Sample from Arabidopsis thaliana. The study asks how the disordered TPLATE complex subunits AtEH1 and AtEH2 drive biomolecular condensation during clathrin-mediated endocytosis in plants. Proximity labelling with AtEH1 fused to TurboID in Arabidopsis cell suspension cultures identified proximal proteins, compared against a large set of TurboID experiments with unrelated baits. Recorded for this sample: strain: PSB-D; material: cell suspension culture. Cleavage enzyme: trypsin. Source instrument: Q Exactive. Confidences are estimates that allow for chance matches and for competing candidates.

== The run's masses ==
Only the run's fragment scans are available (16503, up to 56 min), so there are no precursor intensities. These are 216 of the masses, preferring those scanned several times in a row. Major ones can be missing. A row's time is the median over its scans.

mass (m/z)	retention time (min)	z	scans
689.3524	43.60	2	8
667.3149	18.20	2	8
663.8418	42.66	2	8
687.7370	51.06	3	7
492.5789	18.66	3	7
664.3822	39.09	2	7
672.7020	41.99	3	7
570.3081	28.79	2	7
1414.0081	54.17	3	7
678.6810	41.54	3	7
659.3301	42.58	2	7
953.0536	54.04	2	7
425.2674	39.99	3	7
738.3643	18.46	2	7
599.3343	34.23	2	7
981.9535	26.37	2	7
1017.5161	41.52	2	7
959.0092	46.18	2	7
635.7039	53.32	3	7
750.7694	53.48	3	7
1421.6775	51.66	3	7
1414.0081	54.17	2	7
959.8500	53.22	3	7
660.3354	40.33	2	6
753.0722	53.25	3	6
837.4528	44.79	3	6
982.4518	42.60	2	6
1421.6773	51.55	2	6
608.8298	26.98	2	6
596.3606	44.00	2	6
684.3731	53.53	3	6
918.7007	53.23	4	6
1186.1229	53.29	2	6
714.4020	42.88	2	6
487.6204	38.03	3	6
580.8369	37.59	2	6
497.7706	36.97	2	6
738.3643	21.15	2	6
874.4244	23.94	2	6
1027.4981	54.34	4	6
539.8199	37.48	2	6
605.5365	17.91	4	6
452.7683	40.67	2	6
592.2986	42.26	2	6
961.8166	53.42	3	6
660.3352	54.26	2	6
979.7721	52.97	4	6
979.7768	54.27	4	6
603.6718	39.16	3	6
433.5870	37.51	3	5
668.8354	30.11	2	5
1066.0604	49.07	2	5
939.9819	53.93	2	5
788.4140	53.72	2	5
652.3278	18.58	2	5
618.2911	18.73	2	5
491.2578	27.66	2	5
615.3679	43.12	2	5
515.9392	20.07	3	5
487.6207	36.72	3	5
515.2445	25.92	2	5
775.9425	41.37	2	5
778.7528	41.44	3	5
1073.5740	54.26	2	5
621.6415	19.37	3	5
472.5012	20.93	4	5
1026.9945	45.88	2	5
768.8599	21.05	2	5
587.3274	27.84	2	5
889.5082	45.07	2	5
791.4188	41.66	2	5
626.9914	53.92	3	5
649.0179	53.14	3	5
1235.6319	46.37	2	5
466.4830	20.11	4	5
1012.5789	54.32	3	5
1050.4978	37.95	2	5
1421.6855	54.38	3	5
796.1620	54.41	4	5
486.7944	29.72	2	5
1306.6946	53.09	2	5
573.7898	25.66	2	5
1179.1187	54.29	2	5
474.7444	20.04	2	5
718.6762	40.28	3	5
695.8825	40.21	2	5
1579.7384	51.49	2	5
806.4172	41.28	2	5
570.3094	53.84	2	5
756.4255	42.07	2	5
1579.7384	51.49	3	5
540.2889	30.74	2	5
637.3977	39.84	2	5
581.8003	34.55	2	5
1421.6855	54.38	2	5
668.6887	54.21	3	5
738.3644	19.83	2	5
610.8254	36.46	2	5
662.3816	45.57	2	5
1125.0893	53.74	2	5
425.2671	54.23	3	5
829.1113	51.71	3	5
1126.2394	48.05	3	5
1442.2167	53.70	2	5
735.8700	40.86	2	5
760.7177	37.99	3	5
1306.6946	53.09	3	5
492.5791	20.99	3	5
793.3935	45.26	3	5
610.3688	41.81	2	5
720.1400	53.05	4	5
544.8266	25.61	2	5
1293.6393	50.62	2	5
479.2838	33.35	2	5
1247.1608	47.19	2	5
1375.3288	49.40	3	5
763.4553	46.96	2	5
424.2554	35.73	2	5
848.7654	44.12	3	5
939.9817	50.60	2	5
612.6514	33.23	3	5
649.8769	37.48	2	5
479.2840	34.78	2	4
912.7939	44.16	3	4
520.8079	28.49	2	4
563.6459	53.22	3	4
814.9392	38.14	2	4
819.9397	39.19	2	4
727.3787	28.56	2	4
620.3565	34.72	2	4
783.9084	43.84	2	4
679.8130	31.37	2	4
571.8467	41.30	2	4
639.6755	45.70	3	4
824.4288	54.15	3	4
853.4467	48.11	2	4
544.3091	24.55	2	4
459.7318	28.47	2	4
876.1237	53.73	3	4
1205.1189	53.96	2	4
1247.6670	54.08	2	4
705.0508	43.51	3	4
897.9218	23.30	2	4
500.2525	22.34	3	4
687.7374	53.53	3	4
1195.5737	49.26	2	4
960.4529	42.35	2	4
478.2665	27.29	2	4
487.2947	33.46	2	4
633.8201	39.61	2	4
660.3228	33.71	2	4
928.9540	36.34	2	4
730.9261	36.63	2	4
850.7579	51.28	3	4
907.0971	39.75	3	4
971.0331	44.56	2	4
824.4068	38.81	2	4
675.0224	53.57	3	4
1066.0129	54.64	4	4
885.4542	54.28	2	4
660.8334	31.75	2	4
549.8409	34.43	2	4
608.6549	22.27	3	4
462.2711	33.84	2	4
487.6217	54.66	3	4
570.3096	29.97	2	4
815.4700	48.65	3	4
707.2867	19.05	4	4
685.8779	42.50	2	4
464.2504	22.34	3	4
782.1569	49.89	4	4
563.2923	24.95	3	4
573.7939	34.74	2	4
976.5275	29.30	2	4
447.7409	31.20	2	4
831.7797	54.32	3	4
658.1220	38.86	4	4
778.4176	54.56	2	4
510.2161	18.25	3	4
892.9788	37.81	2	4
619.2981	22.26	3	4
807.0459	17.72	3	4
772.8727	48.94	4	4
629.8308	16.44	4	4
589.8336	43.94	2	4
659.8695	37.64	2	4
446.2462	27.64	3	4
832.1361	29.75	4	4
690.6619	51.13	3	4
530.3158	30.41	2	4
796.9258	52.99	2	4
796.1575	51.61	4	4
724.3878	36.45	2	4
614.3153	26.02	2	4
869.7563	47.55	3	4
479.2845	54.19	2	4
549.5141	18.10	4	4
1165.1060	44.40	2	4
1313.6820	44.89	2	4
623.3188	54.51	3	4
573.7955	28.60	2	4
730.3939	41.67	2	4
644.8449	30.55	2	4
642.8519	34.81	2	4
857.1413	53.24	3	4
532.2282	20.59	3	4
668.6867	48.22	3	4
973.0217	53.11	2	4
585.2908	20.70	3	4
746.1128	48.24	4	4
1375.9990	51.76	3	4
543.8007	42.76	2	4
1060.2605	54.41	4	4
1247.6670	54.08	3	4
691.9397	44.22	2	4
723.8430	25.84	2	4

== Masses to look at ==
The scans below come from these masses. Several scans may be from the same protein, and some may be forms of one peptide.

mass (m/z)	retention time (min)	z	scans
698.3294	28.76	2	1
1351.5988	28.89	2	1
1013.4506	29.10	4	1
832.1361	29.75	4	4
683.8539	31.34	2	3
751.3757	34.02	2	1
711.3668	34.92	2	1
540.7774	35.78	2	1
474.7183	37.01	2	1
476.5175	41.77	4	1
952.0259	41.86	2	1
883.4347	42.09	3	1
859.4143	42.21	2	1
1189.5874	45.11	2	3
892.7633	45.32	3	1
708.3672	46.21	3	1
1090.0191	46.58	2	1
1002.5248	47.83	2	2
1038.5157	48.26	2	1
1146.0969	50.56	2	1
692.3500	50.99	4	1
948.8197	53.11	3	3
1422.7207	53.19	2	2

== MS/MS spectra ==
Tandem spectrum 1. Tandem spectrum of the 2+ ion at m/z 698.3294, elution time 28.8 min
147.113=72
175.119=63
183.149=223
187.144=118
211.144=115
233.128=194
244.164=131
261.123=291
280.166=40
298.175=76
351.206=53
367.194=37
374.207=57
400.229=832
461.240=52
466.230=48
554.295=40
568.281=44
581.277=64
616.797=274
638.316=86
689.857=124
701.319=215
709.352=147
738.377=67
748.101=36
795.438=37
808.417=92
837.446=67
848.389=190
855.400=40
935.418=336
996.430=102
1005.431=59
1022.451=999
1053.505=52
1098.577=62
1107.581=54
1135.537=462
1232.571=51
Rank 1: YPISSFGEDPQR
Estimated confidence: 0.99
Other possibilities: none close
Annotated peaks:
175.119  y1
183.149  PI-CO internal
211.144  PI internal
233.128  a2
261.123  b2
280.166  PIS-H2O internal
298.175  PIS internal
374.207  b3
400.229  y3
461.240  b4
616.797  y11^2
701.319  y6
848.389  y7
935.418  y8
996.430  b9
1005.431  y9-NH3
1022.451  y9
1135.537  y10

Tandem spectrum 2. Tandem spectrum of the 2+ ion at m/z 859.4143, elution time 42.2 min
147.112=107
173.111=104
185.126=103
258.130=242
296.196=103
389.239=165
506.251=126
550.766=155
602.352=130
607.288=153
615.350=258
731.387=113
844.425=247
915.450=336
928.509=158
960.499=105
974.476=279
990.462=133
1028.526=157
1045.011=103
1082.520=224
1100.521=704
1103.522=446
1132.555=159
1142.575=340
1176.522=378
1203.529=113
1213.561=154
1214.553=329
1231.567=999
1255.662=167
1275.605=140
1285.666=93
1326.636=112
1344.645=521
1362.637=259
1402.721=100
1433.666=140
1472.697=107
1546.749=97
Rank 1: not identified

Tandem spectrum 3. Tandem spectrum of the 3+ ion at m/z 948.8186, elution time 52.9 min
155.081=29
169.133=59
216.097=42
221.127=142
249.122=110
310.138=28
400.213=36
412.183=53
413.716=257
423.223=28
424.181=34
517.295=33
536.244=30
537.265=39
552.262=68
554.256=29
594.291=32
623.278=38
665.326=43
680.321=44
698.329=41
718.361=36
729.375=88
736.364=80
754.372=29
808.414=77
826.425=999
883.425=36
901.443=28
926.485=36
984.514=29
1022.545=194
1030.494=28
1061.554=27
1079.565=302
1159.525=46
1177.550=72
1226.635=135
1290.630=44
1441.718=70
Rank 1: TFYAASIFFEILSQFGPVPPDIEQK
Estimated confidence: 0.99
Other possibilities: none close
Annotated peaks:
155.081  GP internal
216.097  SQ internal
221.127  a2
249.122  b2
310.138  PPD internal
412.183  b3
413.716  y7^2
423.223  PPDI internal
424.181  FFE internal
517.295  y4
536.244  b5-H2O
537.265  IFFE internal
552.262  PPDIE internal
554.256  b5
623.278  b6-H2O
680.321  PPDIEQ internal
729.375  y6
736.364  b7-H2O
754.372  b7
808.414  y7-H2O
826.425  y7
883.425  b8-H2O
901.443  b8
1022.545  y9
1030.494  b9-H2O
1061.554  y10-H2O
1079.565  y10
1177.550  b10
1226.635  y11
1290.630  b11
1441.718  y13

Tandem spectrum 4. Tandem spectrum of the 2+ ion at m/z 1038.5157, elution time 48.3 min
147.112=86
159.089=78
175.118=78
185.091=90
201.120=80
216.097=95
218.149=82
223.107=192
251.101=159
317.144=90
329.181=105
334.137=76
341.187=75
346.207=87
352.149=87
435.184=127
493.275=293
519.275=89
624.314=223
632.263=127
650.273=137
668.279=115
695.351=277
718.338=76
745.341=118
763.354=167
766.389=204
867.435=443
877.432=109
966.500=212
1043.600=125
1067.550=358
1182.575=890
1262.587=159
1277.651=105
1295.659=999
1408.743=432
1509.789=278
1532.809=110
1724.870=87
Rank 1: no peptide assigned

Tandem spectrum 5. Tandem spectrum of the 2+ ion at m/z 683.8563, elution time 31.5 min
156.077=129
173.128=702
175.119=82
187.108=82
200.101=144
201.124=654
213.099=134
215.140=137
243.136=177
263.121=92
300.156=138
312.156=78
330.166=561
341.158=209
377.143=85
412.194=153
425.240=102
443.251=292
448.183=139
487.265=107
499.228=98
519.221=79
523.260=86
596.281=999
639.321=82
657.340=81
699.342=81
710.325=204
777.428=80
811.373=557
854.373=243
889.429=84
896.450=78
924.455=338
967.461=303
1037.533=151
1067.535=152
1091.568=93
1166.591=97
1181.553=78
Rank 1: SLELLTNPSAGAGH
Estimated confidence: 0.90
Other possibilities: none close
Annotated peaks:
156.077  y1
173.128  a2
201.124  b2
213.099  y2
215.140  LT internal
243.136  LE internal
312.156  b3-H2O
330.166  b3
341.158  y4
412.194  y5
425.240  b4-H2O
443.251  b4
499.228  y6
596.281  y7
710.325  y8
811.373  y9
924.455  y10
1037.533  y11
1166.591  y12

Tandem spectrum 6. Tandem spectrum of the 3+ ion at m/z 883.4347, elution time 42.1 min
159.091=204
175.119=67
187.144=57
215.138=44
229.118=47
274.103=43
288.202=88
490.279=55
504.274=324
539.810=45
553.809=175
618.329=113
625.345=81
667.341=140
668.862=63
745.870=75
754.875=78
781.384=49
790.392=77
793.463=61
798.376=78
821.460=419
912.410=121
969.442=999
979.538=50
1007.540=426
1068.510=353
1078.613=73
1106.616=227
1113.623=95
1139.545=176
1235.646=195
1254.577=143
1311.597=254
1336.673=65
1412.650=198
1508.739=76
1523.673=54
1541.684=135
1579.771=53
Rank 1: AQTRPAPVWVETGDAVGNMYSELR with an M+1 precursor
Estimated confidence: 0.99
Other possibilities: none close
Annotated peaks:
159.091  imm. W
175.119  y1
229.118  VE internal
274.103  TGD internal
288.202  y2
504.274  y4
553.809  b10^2
618.329  b11^2
625.345  b6
667.341  y5
668.862  b12^2
745.870  b14-H2O^2
754.875  b14^2
781.384  b15-H2O^2
790.392  b15^2
793.463  a8
798.376  y6
821.460  b8
912.410  y7
969.442  y8
979.538  a9
1007.540  b9
1068.510  y9
1078.613  a10
1106.616  b10
1139.545  y10
1235.646  b11
1254.577  y11
1311.597  y12
1412.650  y13
1508.739  b14
1523.673  y14-H2O
1541.684  y14
1579.771  b15

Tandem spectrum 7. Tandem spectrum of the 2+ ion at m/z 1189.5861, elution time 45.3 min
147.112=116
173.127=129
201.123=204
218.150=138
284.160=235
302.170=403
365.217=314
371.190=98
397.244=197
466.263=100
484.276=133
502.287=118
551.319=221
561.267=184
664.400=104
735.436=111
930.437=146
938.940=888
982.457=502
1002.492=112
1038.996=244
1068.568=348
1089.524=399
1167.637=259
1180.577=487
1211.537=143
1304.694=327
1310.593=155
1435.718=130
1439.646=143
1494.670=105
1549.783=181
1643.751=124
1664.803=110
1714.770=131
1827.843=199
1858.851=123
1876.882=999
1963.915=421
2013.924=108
Rank 1: SLTLSPDDNMHVEGFALSVFAK
Estimated confidence: 0.99
Other possibilities: none close
Annotated peaks:
147.112  y1
173.127  a2
201.123  b2
218.150  y2
284.160  b3-H2O
302.170  b3
365.217  y3
397.244  b4-H2O
484.276  b5-H2O
502.287  b5
551.319  y5
664.400  y6
735.436  y7
930.437  y17-NH3^2
938.940  y17^2
982.457  y18^2
1038.996  y19^2
1068.568  y10
1089.524  y20^2
1167.637  y11
1180.577  precursor-H2O^2
1211.537  b11
1304.694  y12
1310.593  b12
1435.718  y13
1439.646  b13
1549.783  y14
1643.751  b15
1664.803  y15
1714.770  b16
1827.843  b17
1858.851  y17-H2O
1876.882  y17
1963.915  y18
2013.924  b19

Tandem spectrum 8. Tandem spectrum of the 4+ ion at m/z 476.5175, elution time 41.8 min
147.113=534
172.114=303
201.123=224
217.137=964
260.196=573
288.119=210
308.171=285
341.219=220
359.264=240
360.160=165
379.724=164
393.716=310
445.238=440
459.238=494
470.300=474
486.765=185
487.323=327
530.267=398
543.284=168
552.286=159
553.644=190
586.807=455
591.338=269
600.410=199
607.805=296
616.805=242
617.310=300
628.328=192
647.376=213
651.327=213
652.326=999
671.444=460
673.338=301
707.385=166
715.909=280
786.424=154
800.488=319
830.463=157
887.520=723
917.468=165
Rank 1: MIDLHGLHVSEALQVLK
Estimated confidence: 0.99
Other possibilities: none close
Annotated peaks:
147.113  y1
217.137  a2
260.196  y2
288.119  SEA internal
308.171  LHG internal
341.219  LQV internal
359.264  y3
360.160  b3
459.238  b8^2
470.300  y4-NH3
487.323  y4
543.284  b10-H2O^2
552.286  b10^2
553.644  y15^3
591.338  y16^3
600.410  y5
607.805  b11-H2O^2
616.805  b11^2
617.310  b11^2 M+1
647.376  y12^2
652.326  b12^2
671.444  y6
715.909  y13^2
800.488  y7
887.520  y8
917.468  b8

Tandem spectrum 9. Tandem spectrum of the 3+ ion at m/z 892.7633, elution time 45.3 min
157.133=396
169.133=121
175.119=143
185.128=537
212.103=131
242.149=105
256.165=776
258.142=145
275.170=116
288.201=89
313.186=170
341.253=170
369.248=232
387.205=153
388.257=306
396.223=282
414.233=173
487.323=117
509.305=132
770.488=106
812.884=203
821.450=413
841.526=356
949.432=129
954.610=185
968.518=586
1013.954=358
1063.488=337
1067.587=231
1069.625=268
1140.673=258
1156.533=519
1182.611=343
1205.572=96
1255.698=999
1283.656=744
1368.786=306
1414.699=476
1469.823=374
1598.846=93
Rank 1: PAPVWVETGDAVGNMYSELREEAR
Estimated confidence: 0.90
Other possibilities: none close
Annotated peaks:
175.119  y1
812.884  y14^2
949.432  y17^2
1013.954  y18^2
1063.488  y19^2
1156.533  y20^2

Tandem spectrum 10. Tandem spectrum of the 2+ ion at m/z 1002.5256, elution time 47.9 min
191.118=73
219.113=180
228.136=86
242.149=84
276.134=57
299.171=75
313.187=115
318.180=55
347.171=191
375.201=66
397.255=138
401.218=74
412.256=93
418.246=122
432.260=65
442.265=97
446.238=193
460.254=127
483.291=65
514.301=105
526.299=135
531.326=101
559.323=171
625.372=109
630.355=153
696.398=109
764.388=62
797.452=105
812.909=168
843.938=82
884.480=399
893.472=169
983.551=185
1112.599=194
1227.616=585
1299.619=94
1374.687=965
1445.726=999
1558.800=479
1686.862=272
Rank 1: FAVGALAFDEVSTAVEHLK
Estimated confidence: 0.99
Other possibilities: none close
Annotated peaks:
191.118  a2
219.113  b2
228.136  AVG internal
242.149  GAL internal
299.171  AVGA internal
313.187  GALA internal
318.180  b3
375.201  b4
397.255  y3
418.246  a5
446.238  b5
526.299  y4
531.326  a6
559.323  b6
625.372  y5
630.355  b7
696.398  y6
797.452  y7
843.938  y16^2
884.480  y8
893.472  y17^2
983.551  y9
1112.599  y10
1227.616  y11
1374.687  y12
1445.726  y13
1558.800  y14
1686.862  y16

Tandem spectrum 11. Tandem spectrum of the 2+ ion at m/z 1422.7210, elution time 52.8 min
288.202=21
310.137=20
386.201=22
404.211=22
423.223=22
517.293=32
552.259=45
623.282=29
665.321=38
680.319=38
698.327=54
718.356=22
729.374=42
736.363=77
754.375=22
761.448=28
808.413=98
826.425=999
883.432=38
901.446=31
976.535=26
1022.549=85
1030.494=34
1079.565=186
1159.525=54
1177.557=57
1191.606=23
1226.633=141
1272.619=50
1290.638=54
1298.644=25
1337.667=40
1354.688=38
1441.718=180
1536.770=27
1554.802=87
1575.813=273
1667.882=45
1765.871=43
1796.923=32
The same neutral mass as scan 3, at another charge and at about the same time. The peaks in common include that scan's b11, y4, y6, y7, y9, y10, y11 and y13.
Rank 1: TFYAASIFFEILSQFGPVPPDIEQK
Estimated confidence: 0.99
Other possibilities: none close
Annotated peaks:
310.137  PPD internal
386.201  y3-H2O
404.211  y3
423.223  PPDI internal
517.293  y4
552.259  PPDIE internal
623.282  b6-H2O
680.319  PPDIEQ internal
729.374  y6
736.363  b7-H2O
754.375  b7
808.413  y7-H2O
826.425  y7
883.432  b8-H2O
901.446  b8
1022.549  y9
1030.494  b9-H2O
1079.565  y10
1159.525  b10-H2O
1177.557  b10
1226.633  y11
1272.619  b11-H2O
1290.638  b11
1298.644  y23^2
1337.667  y12-NH3
1354.688  y12
1441.718  y13
1536.770  y14-H2O
1554.802  y14
1667.882  y15
1765.871  b15
1796.923  y16

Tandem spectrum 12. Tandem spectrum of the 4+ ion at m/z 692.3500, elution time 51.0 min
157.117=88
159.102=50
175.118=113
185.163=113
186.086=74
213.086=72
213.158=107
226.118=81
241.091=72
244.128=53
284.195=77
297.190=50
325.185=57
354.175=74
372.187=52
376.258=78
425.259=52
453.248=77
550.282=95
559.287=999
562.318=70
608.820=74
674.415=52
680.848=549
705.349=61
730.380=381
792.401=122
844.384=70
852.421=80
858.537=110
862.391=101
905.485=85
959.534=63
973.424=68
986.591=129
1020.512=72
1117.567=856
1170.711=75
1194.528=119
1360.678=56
Rank 1: NGSLVEDFFGQLVGSVPDLTEHLHR
Estimated confidence: 0.99
Other possibilities: none close
Annotated peaks:
175.118  y1
185.163  LV-CO internal
186.086  GQ internal
213.086  PD internal
213.158  LV internal
226.118  VGS-H2O internal
241.091  b3-H2O
244.128  VGS internal
354.175  b4-H2O
372.187  b4
425.259  y3
453.248  y7^2
550.282  y9-H2O^2
559.287  y9^2
562.318  y4
608.820  y10^2
680.848  y12^2
730.380  y13^2
792.401  y6
844.384  b8-H2O
862.391  b8
905.485  y7
1020.512  y8
1117.567  y9
1194.528  b11
1360.678  y12

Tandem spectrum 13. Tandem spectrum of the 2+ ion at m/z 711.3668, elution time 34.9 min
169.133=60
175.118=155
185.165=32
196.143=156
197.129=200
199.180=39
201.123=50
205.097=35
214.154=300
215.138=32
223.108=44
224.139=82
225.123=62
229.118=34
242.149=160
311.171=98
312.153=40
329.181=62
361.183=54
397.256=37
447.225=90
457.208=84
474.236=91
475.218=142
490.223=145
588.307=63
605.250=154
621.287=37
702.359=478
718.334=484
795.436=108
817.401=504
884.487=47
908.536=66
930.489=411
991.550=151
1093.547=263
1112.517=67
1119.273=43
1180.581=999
Rank 1: QISYLVLDEADR
Estimated confidence: 0.99
Other possibilities: none close
Annotated peaks:
175.118  y1
201.123  IS internal
214.154  a2
224.139  b2-H2O
225.123  b2-NH3
229.118  LD internal
242.149  b2
311.171  b3-H2O
312.153  b3-NH3
329.181  b3
361.183  y3
474.236  b4-H2O
475.218  b4-NH3
490.223  y4
605.250  y5
702.359  precursor-H2O^2
718.334  y6
817.401  y7
930.489  y8
1093.547  y9
1180.581  y10

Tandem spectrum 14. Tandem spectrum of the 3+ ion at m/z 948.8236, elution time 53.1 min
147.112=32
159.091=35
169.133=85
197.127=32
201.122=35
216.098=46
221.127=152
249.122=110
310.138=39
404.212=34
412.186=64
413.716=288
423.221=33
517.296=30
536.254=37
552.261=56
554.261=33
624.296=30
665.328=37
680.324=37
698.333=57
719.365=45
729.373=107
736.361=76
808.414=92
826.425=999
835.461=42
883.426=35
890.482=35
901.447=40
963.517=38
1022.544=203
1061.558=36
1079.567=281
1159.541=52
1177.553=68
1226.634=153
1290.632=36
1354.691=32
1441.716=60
Same precursor as scan 3 and at about the same time. Shared peaks include scan 3's y4, y6, y7, y7^2, y9, y10, y11 and y13.
Rank 1: TFYAASIFFEILSQFGPVPPDIEQK
Estimated confidence: 0.99
Other possibilities: none close
Annotated peaks:
147.112  y1
169.133  PV-CO internal
197.127  PV internal
201.122  SI internal
216.098  SQ internal
221.127  a2
249.122  b2
310.138  PPD internal
404.212  y3
412.186  b3
413.716  y7^2
423.221  PPDI internal
517.296  y4
536.254  b5-H2O
552.261  PPDIE internal
554.261  b5
680.324  PPDIEQ internal
729.373  y6
736.361  b7-H2O
808.414  y7-H2O
826.425  y7
883.426  b8-H2O
901.447  b8
1022.544  y9
1061.558  y10-H2O
1079.567  y10
1159.541  b10-H2O
1177.553  b10
1226.634  y11
1290.632  b11
1354.691  y12
1441.716  y13

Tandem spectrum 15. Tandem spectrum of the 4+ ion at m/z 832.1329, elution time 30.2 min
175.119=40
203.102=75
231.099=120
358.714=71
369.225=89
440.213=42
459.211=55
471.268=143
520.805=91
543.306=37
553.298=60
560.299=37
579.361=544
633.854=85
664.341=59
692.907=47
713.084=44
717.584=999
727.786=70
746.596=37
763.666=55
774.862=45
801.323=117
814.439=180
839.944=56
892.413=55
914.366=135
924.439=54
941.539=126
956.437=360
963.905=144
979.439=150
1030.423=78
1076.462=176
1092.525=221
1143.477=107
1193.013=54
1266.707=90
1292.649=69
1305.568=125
Rank 1: TELDPPHDSNDDSSHHQFPEVPQHPLPPR
Estimated confidence: 0.90
Other possibilities: none close
Annotated peaks:
175.119  y1
203.102  a2
231.099  b2
358.714  y6^2
369.225  y3
459.211  b4
471.268  y8^2
520.805  y9^2
560.299  y14^3
579.361  y5
633.854  y11^2
839.944  y14^2
941.539  y8
956.437  y25^3
1030.423  b18^2
1143.477  b20^2
1193.013  b21^2
1266.707  y11
1305.568  b23^2

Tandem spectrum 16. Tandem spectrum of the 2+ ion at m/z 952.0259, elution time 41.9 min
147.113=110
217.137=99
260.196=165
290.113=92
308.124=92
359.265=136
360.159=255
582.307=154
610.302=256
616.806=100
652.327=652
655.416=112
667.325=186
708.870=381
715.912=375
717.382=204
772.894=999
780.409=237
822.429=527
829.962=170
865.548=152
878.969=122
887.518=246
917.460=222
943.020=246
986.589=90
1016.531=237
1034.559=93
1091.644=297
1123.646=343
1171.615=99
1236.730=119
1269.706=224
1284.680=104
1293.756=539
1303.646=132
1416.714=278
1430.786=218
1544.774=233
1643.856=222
Same neutral mass as scan 8, at another charge and at about the same time. Recurring here: scan 8's b8, b11^2, b12^2, y1, y2, y3, y8 and y13^2.
Rank 1: MIDLHGLHVSEALQVLK
Estimated confidence: 0.99
Other possibilities: none close
Annotated peaks:
147.113  y1
217.137  a2
260.196  y2
359.265  y3
360.159  b3
582.307  a5
610.302  b5
616.806  b11^2
652.327  b12^2
667.325  b6
708.870  b13^2
715.912  y13^2
772.894  b14^2
780.409  b7
822.429  b15^2
829.962  y15^2
878.969  b16^2
887.518  y8
917.460  b8
943.020  precursor-H2O^2
986.589  y9
1016.531  b9
1123.646  y10
1236.730  y11
1293.756  y12
1303.646  b12
1416.714  b13
1544.774  b14
1643.856  b15

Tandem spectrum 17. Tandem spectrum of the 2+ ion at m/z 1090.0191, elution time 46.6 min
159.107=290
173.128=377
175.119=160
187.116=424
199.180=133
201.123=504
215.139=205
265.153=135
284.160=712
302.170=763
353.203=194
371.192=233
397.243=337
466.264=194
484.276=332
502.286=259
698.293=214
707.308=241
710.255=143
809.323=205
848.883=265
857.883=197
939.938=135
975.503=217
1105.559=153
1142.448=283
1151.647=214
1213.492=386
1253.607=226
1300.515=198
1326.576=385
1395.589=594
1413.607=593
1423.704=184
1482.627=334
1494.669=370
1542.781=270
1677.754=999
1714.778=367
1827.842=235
Compared with scan 7, the neutral mass is about 199.13 Da lighter. The peaks in common include scan 7's b2, b3, b5, b16 and b17. Shifted by that mass: scan 7's y12 to 1105.559 (y10 here), y17 to 1677.754 (y15 here).
Rank 1: SLTLSPDDNMHVEGFALSVF
Estimated confidence: 0.90
Other possibilities: none close
Annotated peaks:
173.128  a2
201.123  b2
215.139  LT internal
265.153  y2
284.160  b3-H2O
302.170  b3
397.243  b4-H2O
484.276  b5-H2O
502.286  b5
710.255  PDDNMH internal
848.883  b16-H2O^2
857.883  b16^2
1105.559  y10
1677.754  y15
1714.778  b16
1827.842  b17

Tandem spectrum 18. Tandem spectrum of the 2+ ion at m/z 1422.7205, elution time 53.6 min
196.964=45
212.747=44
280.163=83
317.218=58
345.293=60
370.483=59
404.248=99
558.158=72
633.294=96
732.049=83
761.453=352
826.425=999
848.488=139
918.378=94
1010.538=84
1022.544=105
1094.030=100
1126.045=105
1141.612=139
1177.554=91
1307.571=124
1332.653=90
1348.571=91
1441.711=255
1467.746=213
Same precursor as scan 11. Shared peaks include scan 11's b10, y7, y9 and y13.
Rank 1: TFYAASIFFEILSQFGPVPPDIEQK
Estimated confidence: 0.60
Other possibilities: another sequence or form (prob. 0.40)
Annotated peaks:
826.425  y7
1022.544  y9
1177.554  b10
1441.711  y13

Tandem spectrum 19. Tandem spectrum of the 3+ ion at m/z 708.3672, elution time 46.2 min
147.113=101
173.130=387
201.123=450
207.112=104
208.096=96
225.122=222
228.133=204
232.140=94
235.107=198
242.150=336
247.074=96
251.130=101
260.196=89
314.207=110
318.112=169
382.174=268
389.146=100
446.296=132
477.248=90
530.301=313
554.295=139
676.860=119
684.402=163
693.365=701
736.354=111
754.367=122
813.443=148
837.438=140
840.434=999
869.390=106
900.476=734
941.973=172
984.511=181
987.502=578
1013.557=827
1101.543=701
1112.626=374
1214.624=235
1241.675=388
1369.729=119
Rank 1: IQSFFMQEVISETHSVLK
Estimated confidence: 0.99
Other possibilities: none close
Annotated peaks:
147.113  y1
225.122  b2-NH3
242.150  b2
260.196  y2
382.174  SFF internal
389.146  MQE internal
446.296  y4
676.860  y12-NH3^2
684.402  y6
736.354  b6-H2O
813.443  y7
900.476  y8
1013.557  y9
1112.626  y10
1241.675  y11
1369.729  y12
Further peaks fit a co-eluting peptide: SLLNFFYAQVGR, charge 2, m/z 707.88; its peaks: b2 201.123, y2 232.140, b3 314.207, y5 530.301, y6 693.365, y7 840.434, y8 987.502, y9 1101.543, y10 1214.624

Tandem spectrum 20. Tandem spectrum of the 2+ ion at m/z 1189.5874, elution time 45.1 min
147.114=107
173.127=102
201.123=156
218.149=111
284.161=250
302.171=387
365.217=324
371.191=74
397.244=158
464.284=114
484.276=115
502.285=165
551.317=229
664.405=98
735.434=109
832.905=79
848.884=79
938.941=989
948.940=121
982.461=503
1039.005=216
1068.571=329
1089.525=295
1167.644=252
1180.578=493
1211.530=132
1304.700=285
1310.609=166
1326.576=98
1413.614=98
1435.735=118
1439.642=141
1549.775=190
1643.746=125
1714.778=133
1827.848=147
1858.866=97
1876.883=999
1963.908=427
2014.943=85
The same precursor as scan 7 and at about the same time. Shared peaks include that scan's y13, y14, y17, y17^2, y18, y18^2, y19^2 and y20^2.
Rank 1: SLTLSPDDNMHVEGFALSVFAK
Estimated confidence: 0.99
Other possibilities: none close
Annotated peaks:
147.114  y1
173.127  a2
201.123  b2
218.149  y2
284.161  b3-H2O
302.171  b3
365.217  y3
397.244  b4-H2O
464.284  y4
484.276  b5-H2O
502.285  b5
551.317  y5
664.405  y6
735.434  y7
832.905  y15^2
848.884  b16-H2O^2
938.941  y17^2
948.940  b18-H2O^2
982.461  y18^2
1039.005  y19^2
1068.571  y10
1089.525  y20^2
1167.644  y11
1180.578  precursor-H2O^2
1211.530  b11
1304.700  y12
1310.609  b12
1435.735  y13
1439.642  b13
1549.775  y14
1643.746  b15
1714.778  b16
1827.848  b17
1858.866  y17-H2O
1876.883  y17
1963.908  y18

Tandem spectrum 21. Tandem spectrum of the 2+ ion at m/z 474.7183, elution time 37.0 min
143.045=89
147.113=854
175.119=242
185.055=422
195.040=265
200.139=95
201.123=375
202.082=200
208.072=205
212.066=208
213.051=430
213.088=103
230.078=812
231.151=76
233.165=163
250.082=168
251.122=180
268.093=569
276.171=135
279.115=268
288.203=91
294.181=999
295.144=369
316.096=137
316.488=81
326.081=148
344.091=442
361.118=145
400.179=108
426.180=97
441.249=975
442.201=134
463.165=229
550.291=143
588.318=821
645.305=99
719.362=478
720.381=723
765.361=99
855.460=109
Rank 1: DNMFFFK
Estimated confidence: 0.99
Other possibilities: none close
Annotated peaks:
147.113  y1
202.082  a2
212.066  b2-H2O
213.051  b2-NH3
230.078  b2
251.122  MF-CO internal
276.171  y2-H2O
279.115  MF internal
294.181  y2
295.144  FF internal
344.091  b3-NH3
361.118  b3
441.249  y3
588.318  y4
719.362  y5

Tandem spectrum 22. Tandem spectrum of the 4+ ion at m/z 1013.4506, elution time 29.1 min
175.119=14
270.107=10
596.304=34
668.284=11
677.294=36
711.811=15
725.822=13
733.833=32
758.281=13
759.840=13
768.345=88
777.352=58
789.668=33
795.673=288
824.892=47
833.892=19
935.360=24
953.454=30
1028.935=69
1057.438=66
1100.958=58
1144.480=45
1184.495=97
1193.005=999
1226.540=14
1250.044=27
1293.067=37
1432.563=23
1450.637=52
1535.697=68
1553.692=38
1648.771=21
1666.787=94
Rank 1: KPTPGDPVDDDTDLSIPSSGPSGSYDHSASDTNTTSHHR
Estimated confidence: 0.90
Other possibilities: none close
Annotated peaks:
175.119  y1
270.107  PGD internal
596.304  b6
668.284  b13-H2O^2
677.294  b13^2
725.822  y13^2
733.833  b14^2
768.345  b15-H2O^2
777.352  b15^2
795.673  y23^3
824.892  b16-H2O^2
833.892  b16^2
953.454  y8
1028.935  y19^2
1057.438  y20^2
1100.958  y21^2
1144.480  y22^2
1184.495  y23-NH3^2
1193.005  y23^2
1226.540  y11
1293.067  y25^2
1450.637  y13
1535.697  b15-H2O
1553.692  b15
1648.771  b16-H2O
1666.787  b16

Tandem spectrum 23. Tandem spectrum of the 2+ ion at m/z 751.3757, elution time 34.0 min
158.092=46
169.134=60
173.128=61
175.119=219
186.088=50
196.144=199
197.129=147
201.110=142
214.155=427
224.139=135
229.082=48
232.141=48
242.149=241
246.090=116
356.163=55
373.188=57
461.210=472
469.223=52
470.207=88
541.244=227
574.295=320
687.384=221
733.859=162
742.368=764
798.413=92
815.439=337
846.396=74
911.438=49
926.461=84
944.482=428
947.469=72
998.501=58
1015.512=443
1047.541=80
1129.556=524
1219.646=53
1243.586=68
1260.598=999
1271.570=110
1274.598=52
Rank 1: QIMNAEQLLGNDR
Estimated confidence: 0.99
Other possibilities: none close
Annotated peaks:
158.092  y1-NH3
175.119  y1
186.088  NA internal
214.155  a2
224.139  b2-H2O
242.149  b2
246.090  MN internal
356.163  b3-NH3
373.188  b3
461.210  y4
469.223  b4-H2O
470.207  b4-NH3
541.244  b5-NH3
574.295  y5
687.384  y6
742.368  precursor-H2O^2
798.413  y7-NH3
815.439  y7
911.438  b8-NH3
926.461  y8-H2O
944.482  y8
998.501  y9-NH3
1015.512  y9
1129.556  y10
1243.586  y11-NH3
1260.598  y11

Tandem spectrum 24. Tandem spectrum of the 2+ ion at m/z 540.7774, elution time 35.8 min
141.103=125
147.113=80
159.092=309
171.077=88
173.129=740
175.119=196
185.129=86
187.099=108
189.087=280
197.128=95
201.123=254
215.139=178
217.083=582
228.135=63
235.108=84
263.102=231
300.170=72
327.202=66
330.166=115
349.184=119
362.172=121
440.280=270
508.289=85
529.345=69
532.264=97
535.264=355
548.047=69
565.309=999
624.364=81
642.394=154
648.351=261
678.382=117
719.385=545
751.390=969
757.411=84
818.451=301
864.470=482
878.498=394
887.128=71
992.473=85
Rank 1: FDVAIWSSR
Estimated confidence: 0.98
Other possibilities: none close
Annotated peaks:
159.092  imm. W
175.119  y1
235.108  a2
263.102  b2
349.184  y3
362.172  b3
532.264  precursor-NH3^2
535.264  y4
648.351  y5
719.385  y6
818.451  y7

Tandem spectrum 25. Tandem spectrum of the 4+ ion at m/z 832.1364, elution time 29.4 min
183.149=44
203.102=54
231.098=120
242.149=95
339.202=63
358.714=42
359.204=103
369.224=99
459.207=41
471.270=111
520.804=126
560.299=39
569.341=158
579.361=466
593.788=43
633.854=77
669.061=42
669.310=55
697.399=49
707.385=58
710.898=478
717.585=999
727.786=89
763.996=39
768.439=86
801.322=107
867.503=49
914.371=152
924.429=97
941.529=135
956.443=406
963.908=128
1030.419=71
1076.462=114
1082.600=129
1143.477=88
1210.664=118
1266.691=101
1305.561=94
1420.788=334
Same precursor as scan 15. Recurring here: scan 15's y6^2, y8, y8^2, y9^2, y11, y11^2, y14^3 and y25^3.
Rank 1: TELDPPHDSNDDSSHHQFPEVPQHPLPPR
Estimated confidence: 0.90
Other possibilities: none close
Annotated peaks:
203.102  a2
231.098  b2
358.714  y6^2
369.224  y3
459.207  b4
471.270  y8^2
520.804  y9^2
560.299  y14^3
579.361  y5
633.854  y11^2
707.385  y12^2
941.529  y8
956.443  y25^3
1030.419  b18^2
1143.477  b20^2
1266.691  y11
1305.561  b23^2

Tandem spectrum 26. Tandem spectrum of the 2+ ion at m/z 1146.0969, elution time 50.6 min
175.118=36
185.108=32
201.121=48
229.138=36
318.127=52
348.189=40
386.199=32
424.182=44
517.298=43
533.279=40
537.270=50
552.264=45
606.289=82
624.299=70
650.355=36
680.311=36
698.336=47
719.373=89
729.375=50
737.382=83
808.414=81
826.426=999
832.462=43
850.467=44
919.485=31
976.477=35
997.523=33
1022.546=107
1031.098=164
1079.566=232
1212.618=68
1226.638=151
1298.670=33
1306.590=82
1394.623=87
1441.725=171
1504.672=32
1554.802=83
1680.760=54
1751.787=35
Relative to scan 11, the neutral mass is about 553.25 Da lighter. Shared peaks include scan 11's y4, y6, y7, y9, y10, y11, y13 and y14. Moved by the same mass: that scan's b7 to 201.121 (b2 here), b8 to 348.189 (b3 here), b10 to 624.299 (b5 here), b11 to 737.382 (b6 here), b15 to 1212.618 (b10 here).
Rank 1: SIFFEILSQFGPVPPDIEQK
Estimated confidence: 0.99
Other possibilities: none close
Annotated peaks:
201.121  b2
348.189  b3
386.199  y3-H2O
424.182  FFE internal
517.298  y4
537.270  IFFE internal
552.264  PPDIE internal
606.289  b5-H2O
624.299  b5
719.373  b6-H2O
729.375  y6
737.382  b6
808.414  y7-H2O
826.426  y7
832.462  b7-H2O
850.467  b7
919.485  b8-H2O
1022.546  y9
1079.566  y10
1212.618  b10
1226.638  y11
1441.725  y13
1554.802  y14

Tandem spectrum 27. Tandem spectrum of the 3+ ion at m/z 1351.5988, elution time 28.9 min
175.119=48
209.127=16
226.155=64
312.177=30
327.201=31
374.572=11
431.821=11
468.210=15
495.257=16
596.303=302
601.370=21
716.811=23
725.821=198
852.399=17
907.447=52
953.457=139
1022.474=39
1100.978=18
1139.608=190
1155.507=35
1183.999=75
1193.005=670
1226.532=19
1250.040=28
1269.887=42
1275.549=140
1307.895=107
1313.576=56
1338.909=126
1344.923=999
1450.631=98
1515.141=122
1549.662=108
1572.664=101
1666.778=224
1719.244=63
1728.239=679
Rank 1: KPTPGDPVDDDTDLSIPSSGPSGSYDHSASDTNTTSHHR with an M+2 precursor
Estimated confidence: 0.90
Other possibilities: none close
Annotated peaks:
175.119  y1
209.127  b2-NH3
226.155  b2
312.177  y2
327.201  b3
468.210  PTPGD internal
596.303  b6
716.811  y13-H2O^2
725.821  y13^2
852.399  y7
907.447  b9
953.457  y8
1022.474  b10
1100.978  y21^2
1155.507  y10
1183.999  y23-H2O^2
1193.005  y23^2
1226.532  y11
1313.576  y12
1344.923  precursor-H2O^3
1450.631  y13
1515.141  y29^2
1549.662  b31^2
1572.664  y30^2
1666.778  b16
1719.244  y33-H2O^2
1728.239  y33^2

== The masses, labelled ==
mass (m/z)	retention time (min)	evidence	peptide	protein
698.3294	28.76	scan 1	YPISSFGEDPQR	CID7
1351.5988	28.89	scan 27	KPTPGDPVDDDTDLSIPSSGPSGSYDHSASDTNTTSHHR with an M+2 precursor	LIP5
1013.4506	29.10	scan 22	KPTPGDPVDDDTDLSIPSSGPSGSYDHSASDTNTTSHHR	LIP5
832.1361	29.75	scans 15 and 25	TELDPPHDSNDDSSHHQFPEVPQHPLPPR	LIP5
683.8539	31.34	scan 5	SLELLTNPSAGAGH	LIP5
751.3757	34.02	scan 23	QIMNAEQLLGNDR	CID7
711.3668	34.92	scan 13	QISYLVLDEADR	RH14
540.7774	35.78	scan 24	FDVAIWSSR	Haloacid dehalogenase-like hydrolase (HAD) superfamily protein (F4JU71)
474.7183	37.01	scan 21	DNMFFFK	CID7
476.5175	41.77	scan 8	MIDLHGLHVSEALQVLK	CID7
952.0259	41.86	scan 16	MIDLHGLHVSEALQVLK	CID7
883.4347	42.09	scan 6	AQTRPAPVWVETGDAVGNMYSELR with an M+1 precursor	CID7
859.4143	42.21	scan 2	unlabelled	-
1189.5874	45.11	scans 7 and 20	SLTLSPDDNMHVEGFALSVFAK	LIP5
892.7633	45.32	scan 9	PAPVWVETGDAVGNMYSELREEAR	CID7
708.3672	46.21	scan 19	IQSFFMQEVISETHSVLK	Syndetin (A0A178VVF6)
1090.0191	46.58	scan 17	SLTLSPDDNMHVEGFALSVF	LIP5
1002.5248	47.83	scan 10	FAVGALAFDEVSTAVEHLK	LIP5
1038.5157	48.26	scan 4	unlabelled	-
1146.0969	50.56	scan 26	SIFFEILSQFGPVPPDIEQK	LIP5
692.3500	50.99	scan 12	NGSLVEDFFGQLVGSVPDLTEHLHR	Syndetin (A0A178VVF6)
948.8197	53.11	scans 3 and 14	TFYAASIFFEILSQFGPVPPDIEQK	LIP5
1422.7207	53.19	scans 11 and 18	TFYAASIFFEILSQFGPVPPDIEQK	LIP5

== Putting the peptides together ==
- Scans 1, 6, 8, 9, 16, 21 and 23: 6 peptides of Polyadenylate-binding protein-interacting protein 7 (CID7, O64843). These scans cover residues 154-165, 179-191, 317-323, 389-416 and 484-500 of its 567 residues.
- Scans 3, 5, 7, 10, 11, 14, 15, 17, 20, 22, 25, 26 and 27: 8 peptides of Protein HOMOLOG OF MAMMALIAN LYST-INTERACTING PROTEIN 5 (LIP5, Q9SZ15). These scans cover residues 69-90, 107-131, 151-218, 388-406 and 408-421 of its 421 residues. Scan 18 may belong here too.
- Scans 12 and 19: 2 peptides of Syndetin (At2g27900, A0A178VVF6). These scans cover residues 350-367 and 924-948 of its 1124 residues.